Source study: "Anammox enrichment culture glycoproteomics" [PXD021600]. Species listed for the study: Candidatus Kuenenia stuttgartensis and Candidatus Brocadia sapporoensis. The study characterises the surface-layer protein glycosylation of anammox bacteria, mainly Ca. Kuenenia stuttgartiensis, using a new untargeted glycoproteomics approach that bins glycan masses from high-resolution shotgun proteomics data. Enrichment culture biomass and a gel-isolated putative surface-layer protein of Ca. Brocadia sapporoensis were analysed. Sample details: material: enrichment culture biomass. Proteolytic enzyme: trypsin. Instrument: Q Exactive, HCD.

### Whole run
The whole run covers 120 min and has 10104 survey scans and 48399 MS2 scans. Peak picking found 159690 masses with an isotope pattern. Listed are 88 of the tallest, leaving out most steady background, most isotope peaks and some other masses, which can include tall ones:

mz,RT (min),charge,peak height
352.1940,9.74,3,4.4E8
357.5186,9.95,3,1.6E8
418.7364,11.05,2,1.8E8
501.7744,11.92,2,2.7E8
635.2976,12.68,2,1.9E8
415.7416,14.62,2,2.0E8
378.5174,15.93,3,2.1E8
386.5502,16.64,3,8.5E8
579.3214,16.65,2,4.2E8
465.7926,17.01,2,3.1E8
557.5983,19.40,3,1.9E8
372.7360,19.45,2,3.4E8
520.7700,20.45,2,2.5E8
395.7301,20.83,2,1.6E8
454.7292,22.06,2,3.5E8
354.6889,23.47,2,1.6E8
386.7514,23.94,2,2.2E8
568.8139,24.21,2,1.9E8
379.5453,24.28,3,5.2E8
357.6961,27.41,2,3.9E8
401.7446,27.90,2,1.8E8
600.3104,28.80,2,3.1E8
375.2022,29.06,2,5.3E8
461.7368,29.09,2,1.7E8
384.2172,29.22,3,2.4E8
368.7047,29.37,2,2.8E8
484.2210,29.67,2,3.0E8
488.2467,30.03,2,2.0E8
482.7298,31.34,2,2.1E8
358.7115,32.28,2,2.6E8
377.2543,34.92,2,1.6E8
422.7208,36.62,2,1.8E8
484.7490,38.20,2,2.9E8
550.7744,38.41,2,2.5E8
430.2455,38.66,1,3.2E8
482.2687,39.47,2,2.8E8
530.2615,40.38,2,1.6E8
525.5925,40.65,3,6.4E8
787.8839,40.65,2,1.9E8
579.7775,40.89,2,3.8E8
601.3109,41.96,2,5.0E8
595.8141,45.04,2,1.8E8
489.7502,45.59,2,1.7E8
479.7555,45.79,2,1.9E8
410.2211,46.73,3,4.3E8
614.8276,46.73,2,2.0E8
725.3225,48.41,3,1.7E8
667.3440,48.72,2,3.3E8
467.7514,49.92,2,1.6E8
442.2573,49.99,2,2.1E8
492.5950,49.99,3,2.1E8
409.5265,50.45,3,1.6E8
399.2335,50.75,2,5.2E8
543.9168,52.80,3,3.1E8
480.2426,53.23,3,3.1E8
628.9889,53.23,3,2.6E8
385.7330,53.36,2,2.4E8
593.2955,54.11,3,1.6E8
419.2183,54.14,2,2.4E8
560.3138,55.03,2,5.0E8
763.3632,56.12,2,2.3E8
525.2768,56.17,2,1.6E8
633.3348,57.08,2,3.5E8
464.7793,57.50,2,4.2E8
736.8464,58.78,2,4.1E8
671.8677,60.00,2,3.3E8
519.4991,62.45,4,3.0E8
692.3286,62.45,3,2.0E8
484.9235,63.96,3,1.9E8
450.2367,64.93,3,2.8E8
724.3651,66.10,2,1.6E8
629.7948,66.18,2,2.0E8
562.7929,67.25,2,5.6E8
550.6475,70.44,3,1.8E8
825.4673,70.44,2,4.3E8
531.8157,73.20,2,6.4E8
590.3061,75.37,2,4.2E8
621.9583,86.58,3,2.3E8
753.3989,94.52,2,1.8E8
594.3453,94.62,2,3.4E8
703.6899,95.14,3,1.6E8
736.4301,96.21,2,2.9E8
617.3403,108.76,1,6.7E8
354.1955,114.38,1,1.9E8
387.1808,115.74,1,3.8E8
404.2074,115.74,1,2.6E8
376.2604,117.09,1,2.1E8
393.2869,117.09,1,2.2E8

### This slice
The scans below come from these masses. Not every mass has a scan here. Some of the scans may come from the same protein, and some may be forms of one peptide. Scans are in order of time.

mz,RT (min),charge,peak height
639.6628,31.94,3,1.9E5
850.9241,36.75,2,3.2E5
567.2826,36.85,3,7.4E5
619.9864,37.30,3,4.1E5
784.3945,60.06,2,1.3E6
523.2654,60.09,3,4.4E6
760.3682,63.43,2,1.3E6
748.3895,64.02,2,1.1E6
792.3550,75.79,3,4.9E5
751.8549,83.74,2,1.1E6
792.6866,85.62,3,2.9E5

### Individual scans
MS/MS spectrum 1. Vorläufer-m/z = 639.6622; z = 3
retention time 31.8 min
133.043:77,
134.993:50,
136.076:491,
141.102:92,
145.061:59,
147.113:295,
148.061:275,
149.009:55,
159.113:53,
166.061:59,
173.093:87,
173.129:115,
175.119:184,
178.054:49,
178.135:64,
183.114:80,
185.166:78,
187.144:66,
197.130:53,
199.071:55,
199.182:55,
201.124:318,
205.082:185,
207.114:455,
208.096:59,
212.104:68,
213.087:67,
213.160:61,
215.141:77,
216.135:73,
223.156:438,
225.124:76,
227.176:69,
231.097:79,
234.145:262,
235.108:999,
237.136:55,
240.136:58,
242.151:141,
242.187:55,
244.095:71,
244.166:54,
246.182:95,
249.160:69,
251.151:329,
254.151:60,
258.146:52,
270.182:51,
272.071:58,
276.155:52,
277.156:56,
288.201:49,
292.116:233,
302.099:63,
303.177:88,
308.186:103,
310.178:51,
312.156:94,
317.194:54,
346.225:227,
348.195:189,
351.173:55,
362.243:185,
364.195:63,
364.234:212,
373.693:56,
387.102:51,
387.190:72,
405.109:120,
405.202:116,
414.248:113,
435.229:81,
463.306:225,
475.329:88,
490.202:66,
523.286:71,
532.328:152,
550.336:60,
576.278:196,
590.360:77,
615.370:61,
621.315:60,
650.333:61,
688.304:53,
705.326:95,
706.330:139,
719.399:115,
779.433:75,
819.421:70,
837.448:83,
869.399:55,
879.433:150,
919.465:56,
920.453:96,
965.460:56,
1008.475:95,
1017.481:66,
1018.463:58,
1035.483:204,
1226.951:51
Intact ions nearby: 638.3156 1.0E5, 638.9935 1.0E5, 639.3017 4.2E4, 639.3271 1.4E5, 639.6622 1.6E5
Peak identities:
147.113 y1
234.145 y2
362.243 y3
475.329 y4
590.360 y5
719.399 y6
879.433 y7
1008.475 y8
251.151 b2
364.234 b3
463.306 b4
550.336 b5
779.433 b7
216.135 y2-H2O
346.225 b3-H2O
532.328 b5-H2O
317.194 b6-H2O^2
223.156 a2
387.102 int(C[+57.0215]ED-H2O)
405.109 int(C[+57.0215]ED)
133.043 C(cam) immonium
Leading candidate: HILVSTQQEC[+57.0215]EDIKSK selected as M+2
Posterior probability: 0.98

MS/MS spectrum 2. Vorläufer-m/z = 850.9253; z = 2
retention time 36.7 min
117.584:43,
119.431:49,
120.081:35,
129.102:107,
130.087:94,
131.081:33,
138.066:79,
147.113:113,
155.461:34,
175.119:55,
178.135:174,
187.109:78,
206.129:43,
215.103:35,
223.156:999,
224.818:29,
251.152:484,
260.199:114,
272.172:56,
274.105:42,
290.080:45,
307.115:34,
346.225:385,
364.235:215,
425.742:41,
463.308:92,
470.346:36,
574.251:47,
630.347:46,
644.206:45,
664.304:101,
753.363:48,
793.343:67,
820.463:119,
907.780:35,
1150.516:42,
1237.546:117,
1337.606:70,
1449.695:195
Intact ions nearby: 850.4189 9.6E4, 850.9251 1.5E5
Peak identities:
147.113 y1
260.199 y2
664.304 y5
793.343 y6
1150.516 y9
1237.546 y10
1449.695 y12
251.152 b2
364.235 b3
463.308 b4
129.102 y1-H2O
130.087 y1-NH3
346.225 b3-H2O
223.156 a2
187.109 int(VS)
290.080 int(EC[+57.0215])
Leading candidate: HILVSTQQEC[+57.0215]EDIK selected as M+1
Posterior probability: 0.99

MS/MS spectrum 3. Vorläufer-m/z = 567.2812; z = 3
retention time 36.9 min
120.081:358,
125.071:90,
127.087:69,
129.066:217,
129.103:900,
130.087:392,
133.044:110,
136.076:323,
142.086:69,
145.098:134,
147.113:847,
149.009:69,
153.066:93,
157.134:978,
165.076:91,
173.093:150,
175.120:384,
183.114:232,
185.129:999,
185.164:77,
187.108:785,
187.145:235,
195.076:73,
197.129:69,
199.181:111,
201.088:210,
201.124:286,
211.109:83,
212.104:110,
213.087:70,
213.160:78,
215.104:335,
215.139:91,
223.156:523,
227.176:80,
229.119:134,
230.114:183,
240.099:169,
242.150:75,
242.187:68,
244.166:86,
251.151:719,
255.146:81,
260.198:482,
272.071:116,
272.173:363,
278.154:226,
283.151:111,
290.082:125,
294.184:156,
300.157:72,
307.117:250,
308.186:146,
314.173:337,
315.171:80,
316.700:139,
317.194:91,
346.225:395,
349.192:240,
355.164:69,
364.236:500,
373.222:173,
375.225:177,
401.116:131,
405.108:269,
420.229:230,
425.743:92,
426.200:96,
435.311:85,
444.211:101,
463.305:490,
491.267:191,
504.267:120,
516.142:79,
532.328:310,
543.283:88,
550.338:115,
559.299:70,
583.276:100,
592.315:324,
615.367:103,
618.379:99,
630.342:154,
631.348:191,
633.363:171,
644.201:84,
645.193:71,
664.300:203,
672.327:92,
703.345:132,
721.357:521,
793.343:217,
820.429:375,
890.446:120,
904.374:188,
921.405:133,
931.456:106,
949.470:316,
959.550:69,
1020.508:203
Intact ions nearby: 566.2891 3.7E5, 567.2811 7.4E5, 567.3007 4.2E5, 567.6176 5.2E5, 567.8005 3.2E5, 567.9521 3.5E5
Peak identities:
147.113 y1
260.198 y2
375.225 y3
504.267 y4
664.300 y5
793.343 y6
921.405 y7
251.151 b2
364.236 b3
463.305 b4
550.338 b5
129.103 y1-H2O
130.087 y1-NH3
242.187 y2-H2O
904.374 y7-NH3
346.225 b3-H2O
532.328 b5-H2O
317.194 b6-H2O^2
223.156 a2
435.311 a4
405.108 int(C[+57.0215]ED)
133.044 C(cam) immonium
Leading candidate: HILVSTQQEC[+57.0215]EDIK
Posterior probability: 0.90
Probably co-isolated: LAEVETAAAMK, 2+, precursor 567.30. Ions: b2 185.129, y2 278.154, b3 314.173, y3 349.192, y4 420.229, y5 491.267, y6 592.315, y7 721.357, y8 820.429, y9 949.470, y10 1020.508

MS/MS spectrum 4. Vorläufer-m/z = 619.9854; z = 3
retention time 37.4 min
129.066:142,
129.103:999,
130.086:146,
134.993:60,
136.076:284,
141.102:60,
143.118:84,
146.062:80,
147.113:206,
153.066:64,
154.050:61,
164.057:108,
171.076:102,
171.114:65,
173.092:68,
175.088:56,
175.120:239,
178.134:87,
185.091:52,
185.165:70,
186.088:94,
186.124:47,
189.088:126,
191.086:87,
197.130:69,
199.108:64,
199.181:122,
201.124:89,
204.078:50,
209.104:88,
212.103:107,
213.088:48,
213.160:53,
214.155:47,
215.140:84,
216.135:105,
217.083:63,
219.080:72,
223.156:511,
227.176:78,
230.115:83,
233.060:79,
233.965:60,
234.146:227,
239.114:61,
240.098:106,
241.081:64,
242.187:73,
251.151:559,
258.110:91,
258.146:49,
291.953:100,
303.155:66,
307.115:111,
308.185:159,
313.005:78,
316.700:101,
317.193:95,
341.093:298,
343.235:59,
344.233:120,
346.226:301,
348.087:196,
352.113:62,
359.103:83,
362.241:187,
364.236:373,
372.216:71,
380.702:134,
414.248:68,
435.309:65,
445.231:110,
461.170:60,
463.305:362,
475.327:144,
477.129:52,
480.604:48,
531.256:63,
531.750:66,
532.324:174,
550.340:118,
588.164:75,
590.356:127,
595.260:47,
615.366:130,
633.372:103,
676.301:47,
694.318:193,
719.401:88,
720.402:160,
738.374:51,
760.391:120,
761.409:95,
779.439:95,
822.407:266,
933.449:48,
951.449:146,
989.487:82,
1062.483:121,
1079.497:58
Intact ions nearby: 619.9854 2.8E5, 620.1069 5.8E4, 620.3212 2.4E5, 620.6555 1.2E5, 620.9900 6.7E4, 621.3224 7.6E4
Compared with scan 3, the neutral mass is about 158.11 Da heavier. Recurring here: that scan's b2, b3, b4, b5 and y1. Shifted by that mass: scan 3's y5 to 822.407 (y7 here), y6 to 951.449 (y8 here), y7 to 1079.497 (y9 here).
Peak identities:
147.113 y1
234.146 y2
362.241 y3
475.327 y4
590.356 y5
719.401 y6
822.407 y7
951.449 y8
1079.497 y9
251.151 b2
364.236 b3
463.305 b4
550.340 b5
779.439 b7
129.103 y1-H2O
130.086 y1-NH3
216.135 y2-H2O
344.233 y3-H2O
933.449 y8-H2O
1062.483 y9-NH3
531.256 y9-H2O^2
531.750 y9-NH3^2
346.226 b3-H2O
532.324 b5-H2O
633.372 b6-H2O
317.193 b6-H2O^2
223.156 a2
435.309 a4
348.087 int(CED)
461.170 int(CEDI)
477.129 int(ECED)
Leading candidate: HILVSTQQECEDIKSK
Posterior probability: 0.99

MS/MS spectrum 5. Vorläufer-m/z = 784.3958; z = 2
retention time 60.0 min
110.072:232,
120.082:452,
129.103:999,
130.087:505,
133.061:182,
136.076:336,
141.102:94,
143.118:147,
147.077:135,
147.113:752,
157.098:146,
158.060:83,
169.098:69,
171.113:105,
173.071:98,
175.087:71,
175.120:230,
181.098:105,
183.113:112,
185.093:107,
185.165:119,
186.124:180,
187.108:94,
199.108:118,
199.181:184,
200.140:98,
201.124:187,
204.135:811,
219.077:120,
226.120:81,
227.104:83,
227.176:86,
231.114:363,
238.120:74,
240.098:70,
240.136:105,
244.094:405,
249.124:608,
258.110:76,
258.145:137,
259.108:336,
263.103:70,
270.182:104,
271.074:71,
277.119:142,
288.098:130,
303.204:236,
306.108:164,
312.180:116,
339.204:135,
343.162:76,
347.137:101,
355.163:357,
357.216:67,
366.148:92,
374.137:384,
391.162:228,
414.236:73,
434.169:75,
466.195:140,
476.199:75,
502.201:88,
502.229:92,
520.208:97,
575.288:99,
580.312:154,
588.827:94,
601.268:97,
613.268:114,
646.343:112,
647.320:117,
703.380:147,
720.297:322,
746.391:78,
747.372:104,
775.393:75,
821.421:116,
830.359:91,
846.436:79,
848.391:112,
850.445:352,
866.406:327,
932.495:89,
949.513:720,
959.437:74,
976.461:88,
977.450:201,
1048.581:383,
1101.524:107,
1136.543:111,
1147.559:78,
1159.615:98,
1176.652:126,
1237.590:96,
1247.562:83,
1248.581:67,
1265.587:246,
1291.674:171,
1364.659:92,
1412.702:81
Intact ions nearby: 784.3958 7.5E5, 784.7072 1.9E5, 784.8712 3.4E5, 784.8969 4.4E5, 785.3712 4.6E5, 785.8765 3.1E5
Peak identities:
147.113 y1
204.135 y2
303.204 y3
703.380 y6
850.445 y7
949.513 y8
1048.581 y9
1176.652 y10
588.827 y10^2
1291.674 y11
646.343 y11^2
277.119 b2
520.208 b4
1136.543 b9
1265.587 b10
1364.659 b11
129.103 y1-H2O
130.087 y1-NH3
186.124 y2-H2O
187.108 y2-NH3
414.236 y4-H2O
932.495 y8-NH3
1159.615 y10-NH3
580.312 y10-NH3^2
259.108 b2-H2O
374.137 b3-H2O
502.201 b4-H2O
601.268 b5-H2O
848.391 b7-NH3
1247.562 b10-H2O
249.124 a2
1237.590 a10
775.393 p-H2O^2
157.098 int(VG)
244.094 int(DQ)
263.103 int(FD)
343.162 int(DQV)
391.162 int(FDQ)
120.082 F immonium
Leading candidate: EFDQVVFRDEVGK
Posterior probability: 0.99

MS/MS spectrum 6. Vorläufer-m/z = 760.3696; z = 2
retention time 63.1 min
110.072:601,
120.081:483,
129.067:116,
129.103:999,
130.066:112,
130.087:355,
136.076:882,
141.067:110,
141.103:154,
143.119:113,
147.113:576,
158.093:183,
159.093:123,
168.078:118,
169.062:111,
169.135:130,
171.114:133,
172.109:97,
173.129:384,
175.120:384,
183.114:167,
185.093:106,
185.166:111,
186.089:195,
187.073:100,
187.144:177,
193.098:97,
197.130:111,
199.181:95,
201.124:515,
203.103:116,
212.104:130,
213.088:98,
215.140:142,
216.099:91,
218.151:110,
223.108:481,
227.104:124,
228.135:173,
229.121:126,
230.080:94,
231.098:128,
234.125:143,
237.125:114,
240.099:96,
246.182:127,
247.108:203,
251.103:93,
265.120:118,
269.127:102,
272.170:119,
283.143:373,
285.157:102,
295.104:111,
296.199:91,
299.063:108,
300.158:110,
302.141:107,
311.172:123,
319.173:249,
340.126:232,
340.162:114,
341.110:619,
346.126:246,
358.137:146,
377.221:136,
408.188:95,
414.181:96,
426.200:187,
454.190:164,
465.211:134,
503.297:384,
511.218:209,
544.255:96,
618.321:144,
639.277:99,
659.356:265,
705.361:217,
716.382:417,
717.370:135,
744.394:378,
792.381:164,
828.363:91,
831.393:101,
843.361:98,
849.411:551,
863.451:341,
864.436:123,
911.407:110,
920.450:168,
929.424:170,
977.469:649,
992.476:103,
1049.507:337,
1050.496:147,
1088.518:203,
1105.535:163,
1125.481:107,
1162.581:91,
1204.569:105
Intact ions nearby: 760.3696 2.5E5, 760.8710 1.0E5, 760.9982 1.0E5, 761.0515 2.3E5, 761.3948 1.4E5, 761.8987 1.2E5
Peak identities:
147.113 y1
246.182 y2
377.221 y3
659.356 y6
716.382 y7
863.451 y8
992.476 y9
1049.507 y10
1162.581 y11
186.089 b2
358.137 b4
129.103 y1-H2O
130.087 y1-NH3
168.078 b2-H2O
169.062 b2-NH3
340.126 b4-H2O
341.110 b4-NH3
454.190 b5-NH3
511.218 b6-NH3
639.277 b7-H2O
843.361 b9-H2O
1125.481 b12-H2O
158.093 a2
212.104 int(GPG)
230.080 int(GGD)
283.143 int(PGQ)
300.158 int(LGE)
340.162 int(GPGQ)
414.181 int(PGQM)
120.081 F immonium
Leading candidate: QGGDLGEFGPGQMVK
Posterior probability: 0.99

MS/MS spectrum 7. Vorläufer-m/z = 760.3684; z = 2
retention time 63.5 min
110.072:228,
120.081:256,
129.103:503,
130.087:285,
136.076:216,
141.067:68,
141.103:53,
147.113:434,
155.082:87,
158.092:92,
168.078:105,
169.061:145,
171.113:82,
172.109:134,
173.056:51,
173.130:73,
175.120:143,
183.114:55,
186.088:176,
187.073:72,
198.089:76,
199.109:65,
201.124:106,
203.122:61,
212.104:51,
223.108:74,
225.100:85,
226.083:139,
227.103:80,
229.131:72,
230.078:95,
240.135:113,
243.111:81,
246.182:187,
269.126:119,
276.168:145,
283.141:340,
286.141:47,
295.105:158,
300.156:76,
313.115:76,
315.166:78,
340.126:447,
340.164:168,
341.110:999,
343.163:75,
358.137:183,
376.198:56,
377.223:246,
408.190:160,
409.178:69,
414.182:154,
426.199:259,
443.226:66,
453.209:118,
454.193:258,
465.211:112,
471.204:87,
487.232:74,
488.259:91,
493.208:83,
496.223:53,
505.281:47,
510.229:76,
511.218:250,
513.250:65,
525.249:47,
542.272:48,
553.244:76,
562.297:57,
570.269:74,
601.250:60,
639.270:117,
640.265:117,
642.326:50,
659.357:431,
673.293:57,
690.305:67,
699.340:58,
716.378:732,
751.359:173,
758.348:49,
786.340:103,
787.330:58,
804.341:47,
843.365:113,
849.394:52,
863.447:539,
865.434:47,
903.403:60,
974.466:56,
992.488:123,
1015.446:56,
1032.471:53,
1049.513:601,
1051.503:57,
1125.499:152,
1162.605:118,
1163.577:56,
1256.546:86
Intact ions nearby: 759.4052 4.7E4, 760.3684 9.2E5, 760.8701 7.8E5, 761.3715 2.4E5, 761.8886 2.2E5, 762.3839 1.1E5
The same precursor as scan 6 and at about the same time. The peaks in common include scan 6's y2, y3, y6, y7, y8, y9, y10 and y11.
Peak identities:
147.113 y1
246.182 y2
377.223 y3
505.281 y4
562.297 y5
659.357 y6
716.378 y7
863.447 y8
992.488 y9
1049.513 y10
1162.605 y11
186.088 b2
243.111 b3
358.137 b4
1015.446 b11
129.103 y1-H2O
130.087 y1-NH3
488.259 y4-NH3
642.326 y6-NH3
1032.471 y10-NH3
168.078 b2-H2O
169.061 b2-NH3
225.100 b3-H2O
226.083 b3-NH3
340.126 b4-H2O
341.110 b4-NH3
453.209 b5-H2O
454.193 b5-NH3
510.229 b6-H2O
511.218 b6-NH3
639.270 b7-H2O
640.265 b7-NH3
786.340 b8-H2O
787.330 b8-NH3
843.365 b9-H2O
1125.499 b12-H2O
1256.546 b13-H2O
158.092 a2
751.359 p-H2O^2
155.082 int(GP)
171.113 int(LG)
173.056 int(GD)
187.073 int(GE)
212.104 int(GPG)
230.078 int(GGD)
283.141 int(PGQ)
286.141 int(GDL)
300.156 int(LGE)
340.164 int(GPGQ)
343.163 int(GGDL)
414.182 int(PGQM)
513.250 int(PGQMV)
120.081 F immonium
Leading candidate: QGGDLGEFGPGQMVK
Posterior probability: 0.99

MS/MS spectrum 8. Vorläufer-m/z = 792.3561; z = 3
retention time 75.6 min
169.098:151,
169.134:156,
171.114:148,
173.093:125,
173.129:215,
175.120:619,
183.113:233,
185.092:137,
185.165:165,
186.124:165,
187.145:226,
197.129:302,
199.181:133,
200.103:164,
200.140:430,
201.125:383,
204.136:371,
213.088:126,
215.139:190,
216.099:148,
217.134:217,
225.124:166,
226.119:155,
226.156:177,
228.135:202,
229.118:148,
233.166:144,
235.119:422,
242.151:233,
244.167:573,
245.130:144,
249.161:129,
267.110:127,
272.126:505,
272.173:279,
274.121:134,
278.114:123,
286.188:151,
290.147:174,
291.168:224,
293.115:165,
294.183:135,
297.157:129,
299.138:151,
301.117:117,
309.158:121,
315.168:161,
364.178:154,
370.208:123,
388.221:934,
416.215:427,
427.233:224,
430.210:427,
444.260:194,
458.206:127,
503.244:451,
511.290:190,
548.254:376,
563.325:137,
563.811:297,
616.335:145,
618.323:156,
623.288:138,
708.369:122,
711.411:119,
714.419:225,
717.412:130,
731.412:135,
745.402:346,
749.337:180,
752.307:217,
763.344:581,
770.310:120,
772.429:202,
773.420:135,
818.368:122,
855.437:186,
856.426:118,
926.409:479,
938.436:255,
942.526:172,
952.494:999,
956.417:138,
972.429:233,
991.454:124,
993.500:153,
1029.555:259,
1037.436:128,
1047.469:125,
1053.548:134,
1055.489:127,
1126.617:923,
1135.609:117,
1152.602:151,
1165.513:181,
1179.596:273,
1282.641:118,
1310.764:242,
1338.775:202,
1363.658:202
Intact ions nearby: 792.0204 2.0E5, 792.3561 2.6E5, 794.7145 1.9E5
Peak identities:
204.136 y2
291.168 y3
388.221 y4
548.254 y5
763.344 y7
926.409 y8
242.151 b2
818.368 b7
186.124 y2-H2O
370.208 y4-H2O
1037.436 y9-NH3
225.124 b2-NH3
Leading candidate: IQNGEEFATMAQQYSQC[+57.0215]PSGK selected as M+1
Posterior probability: 0.75
Lower-ranked matches: IQN[+0.9840]GEEFATMAQQYSQC[+57.0215]PSGK (0.10)

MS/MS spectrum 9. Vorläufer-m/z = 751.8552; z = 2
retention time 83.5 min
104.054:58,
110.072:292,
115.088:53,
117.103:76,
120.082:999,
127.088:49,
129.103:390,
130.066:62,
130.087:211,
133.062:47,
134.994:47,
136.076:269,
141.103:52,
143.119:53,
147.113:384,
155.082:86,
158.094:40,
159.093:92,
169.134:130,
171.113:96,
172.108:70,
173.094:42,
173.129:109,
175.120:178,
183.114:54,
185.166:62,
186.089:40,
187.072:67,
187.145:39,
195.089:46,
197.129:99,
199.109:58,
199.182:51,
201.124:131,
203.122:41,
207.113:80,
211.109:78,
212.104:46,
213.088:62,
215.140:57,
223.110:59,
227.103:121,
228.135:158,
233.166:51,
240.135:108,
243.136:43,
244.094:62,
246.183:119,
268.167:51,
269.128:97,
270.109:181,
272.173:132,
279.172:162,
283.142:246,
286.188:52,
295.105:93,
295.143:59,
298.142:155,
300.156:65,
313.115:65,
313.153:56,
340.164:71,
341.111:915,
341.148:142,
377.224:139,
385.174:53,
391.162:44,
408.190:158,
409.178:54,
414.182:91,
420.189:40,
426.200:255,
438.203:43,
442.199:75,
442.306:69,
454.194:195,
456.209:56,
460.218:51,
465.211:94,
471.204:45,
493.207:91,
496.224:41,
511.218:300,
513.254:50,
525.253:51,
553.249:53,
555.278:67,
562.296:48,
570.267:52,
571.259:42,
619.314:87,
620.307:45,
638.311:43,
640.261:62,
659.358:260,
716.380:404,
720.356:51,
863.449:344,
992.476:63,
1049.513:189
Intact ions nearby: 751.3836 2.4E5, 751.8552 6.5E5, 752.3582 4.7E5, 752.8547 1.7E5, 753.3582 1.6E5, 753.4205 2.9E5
Compared with scan 7, the neutral mass is about 17.03 Da lighter. The peaks in common include that scan's y1, y2, y3, y6, y7, y8 and y10. Moved by the same mass: scan 7's b4 to 341.111.
Peak identities:
147.113 y1
246.183 y2
377.224 y3
659.358 y6
716.380 y7
863.449 y8
1049.513 y10
341.111 b4
454.194 b5
511.218 b6
640.261 b7
129.103 y1-H2O
130.087 y1-NH3
493.207 b6-H2O
313.115 a4
426.200 a5
127.088 int(GP-CO)
143.119 int(LG-CO)
155.082 int(GP)
158.094 int(GQ-CO)
171.113 int(LG)
186.089 int(GQ)
187.072 int(GE)
212.104 int(GPG)
283.142 int(PGQ)
300.156 int(LGE)
340.164 int(GPGQ)
391.162 int(GEFG)
414.182 int(PGQM)
513.254 int(PGQMV)
104.054 M immonium
120.082 F immonium
Leading candidate: [-17.0265]-QGGDLGEFGPGQMVK
Posterior probability: 0.99

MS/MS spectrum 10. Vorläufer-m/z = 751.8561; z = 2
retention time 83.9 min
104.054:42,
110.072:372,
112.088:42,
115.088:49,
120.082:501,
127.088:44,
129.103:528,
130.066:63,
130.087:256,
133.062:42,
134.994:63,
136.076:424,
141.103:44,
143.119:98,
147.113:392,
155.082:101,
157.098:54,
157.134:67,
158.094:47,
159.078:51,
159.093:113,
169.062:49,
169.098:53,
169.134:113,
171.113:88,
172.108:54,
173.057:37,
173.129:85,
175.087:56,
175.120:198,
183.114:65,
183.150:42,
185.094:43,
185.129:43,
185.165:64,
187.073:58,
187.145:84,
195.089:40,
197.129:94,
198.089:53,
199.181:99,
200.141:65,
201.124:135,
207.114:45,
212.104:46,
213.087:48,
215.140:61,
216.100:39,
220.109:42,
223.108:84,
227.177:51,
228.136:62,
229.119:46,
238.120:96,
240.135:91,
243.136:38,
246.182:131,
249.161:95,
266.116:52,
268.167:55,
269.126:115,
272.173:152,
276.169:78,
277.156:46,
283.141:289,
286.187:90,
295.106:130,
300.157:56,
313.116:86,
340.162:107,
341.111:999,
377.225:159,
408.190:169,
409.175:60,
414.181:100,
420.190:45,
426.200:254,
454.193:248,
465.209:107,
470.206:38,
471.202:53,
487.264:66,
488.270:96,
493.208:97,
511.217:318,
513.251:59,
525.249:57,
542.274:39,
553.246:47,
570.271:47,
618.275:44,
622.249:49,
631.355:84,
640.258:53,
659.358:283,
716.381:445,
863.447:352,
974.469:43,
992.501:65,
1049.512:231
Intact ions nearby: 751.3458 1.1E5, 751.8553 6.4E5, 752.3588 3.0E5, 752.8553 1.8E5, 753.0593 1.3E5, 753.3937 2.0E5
Same precursor as scan 9 and at about the same time. Recurring here: scan 9's b7, y1, y2, y3, y6, y7, y8 and y10.
Peak identities:
147.113 y1
246.182 y2
377.225 y3
659.358 y6
716.381 y7
863.447 y8
992.501 y9
1049.512 y10
169.062 b2
341.111 b4
454.193 b5
511.217 b6
640.258 b7
129.103 y1-H2O
130.087 y1-NH3
974.469 y9-H2O
493.208 b6-H2O
622.249 b7-H2O
198.089 a3
313.116 a4
426.200 a5
127.088 int(GP-CO)
143.119 int(LG-CO)
155.082 int(GP)
159.078 int(GE-CO)
171.113 int(LG)
173.057 int(GD)
187.073 int(GE)
201.124 int(DL-CO)
212.104 int(GPG)
229.119 int(DL)
283.141 int(PGQ)
300.157 int(LGE)
340.162 int(GPGQ)
414.181 int(PGQM)
513.251 int(PGQMV)
104.054 M immonium
120.082 F immonium
Leading candidate: [-17.0265]-QGGDLGEFGPGQMVK
Posterior probability: 0.99

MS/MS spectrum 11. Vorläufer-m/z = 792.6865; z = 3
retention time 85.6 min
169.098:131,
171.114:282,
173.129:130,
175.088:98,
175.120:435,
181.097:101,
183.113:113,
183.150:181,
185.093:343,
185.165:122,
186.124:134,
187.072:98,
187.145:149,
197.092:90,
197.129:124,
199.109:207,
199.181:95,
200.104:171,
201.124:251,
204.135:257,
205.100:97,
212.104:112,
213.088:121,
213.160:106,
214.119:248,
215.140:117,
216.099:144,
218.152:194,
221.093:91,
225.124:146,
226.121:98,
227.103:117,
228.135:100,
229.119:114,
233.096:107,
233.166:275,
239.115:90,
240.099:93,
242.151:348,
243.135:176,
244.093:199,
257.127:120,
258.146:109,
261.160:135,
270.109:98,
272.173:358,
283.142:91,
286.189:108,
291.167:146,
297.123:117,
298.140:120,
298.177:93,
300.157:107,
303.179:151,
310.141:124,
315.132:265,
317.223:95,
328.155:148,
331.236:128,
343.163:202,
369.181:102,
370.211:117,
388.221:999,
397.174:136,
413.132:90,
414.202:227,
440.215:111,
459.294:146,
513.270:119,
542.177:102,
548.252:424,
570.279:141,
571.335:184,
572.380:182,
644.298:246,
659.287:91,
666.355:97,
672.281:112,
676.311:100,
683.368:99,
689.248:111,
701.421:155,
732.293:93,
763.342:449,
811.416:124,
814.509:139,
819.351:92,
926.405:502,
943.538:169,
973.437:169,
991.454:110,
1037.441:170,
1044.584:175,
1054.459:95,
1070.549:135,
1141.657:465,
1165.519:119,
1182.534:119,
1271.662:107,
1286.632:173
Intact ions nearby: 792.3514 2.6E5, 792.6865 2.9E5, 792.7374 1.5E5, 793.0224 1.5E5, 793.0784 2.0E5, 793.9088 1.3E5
Peak identities:
204.135 y2
291.167 y3
388.221 y4
548.252 y5
676.311 y6
763.342 y7
926.405 y8
1054.459 y9
1182.534 y10
242.151 b2
414.202 b4
672.281 b6
819.351 b7
991.454 b9
186.124 y2-H2O
370.211 y4-H2O
659.287 y6-NH3
1037.441 y9-NH3
225.124 b2-NH3
397.174 b4-NH3
973.437 b9-H2O
Leading candidate: IQN[+0.9840]GEEFATMAQQYSQC[+57.0215]PSGK selected as M+1
Posterior probability: 0.85

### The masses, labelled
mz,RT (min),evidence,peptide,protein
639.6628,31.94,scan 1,HILVSTQQEC[+57.0215]EDIKSK selected as M+2,ppiC
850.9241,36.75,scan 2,HILVSTQQEC[+57.0215]EDIK selected as M+1,ppiC
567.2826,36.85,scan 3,HILVSTQQEC[+57.0215]EDIK,ppiC
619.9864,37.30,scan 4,HILVSTQQECEDIKSK,ppiC
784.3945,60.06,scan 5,EFDQVVFRDEVGK,ppiC
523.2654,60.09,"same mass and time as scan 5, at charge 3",EFDQVVFRDEVGK,ppiC
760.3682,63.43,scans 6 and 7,QGGDLGEFGPGQMVK,ppiC
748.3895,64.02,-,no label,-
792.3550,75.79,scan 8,IQNGEEFATMAQQYSQC[+57.0215]PSGK selected as M+1 (uncertain),ppiC
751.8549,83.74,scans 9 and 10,[-17.0265]-QGGDLGEFGPGQMVK,ppiC
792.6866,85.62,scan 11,IQN[+0.9840]GEEFATMAQQYSQC[+57.0215]PSGK selected as M+1,ppiC

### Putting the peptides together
- Scans 1, 2, 3, 4, 5, 6, 7, 8, 9, 10 and 11: 5 peptides of Peptidyl-prolyl cis-trans isomerase C (Rotamase C) (ppiC, Q1Q6H8, Kuenenia stuttgartiensis). These scans cover residues 8-72 of its 92 residues.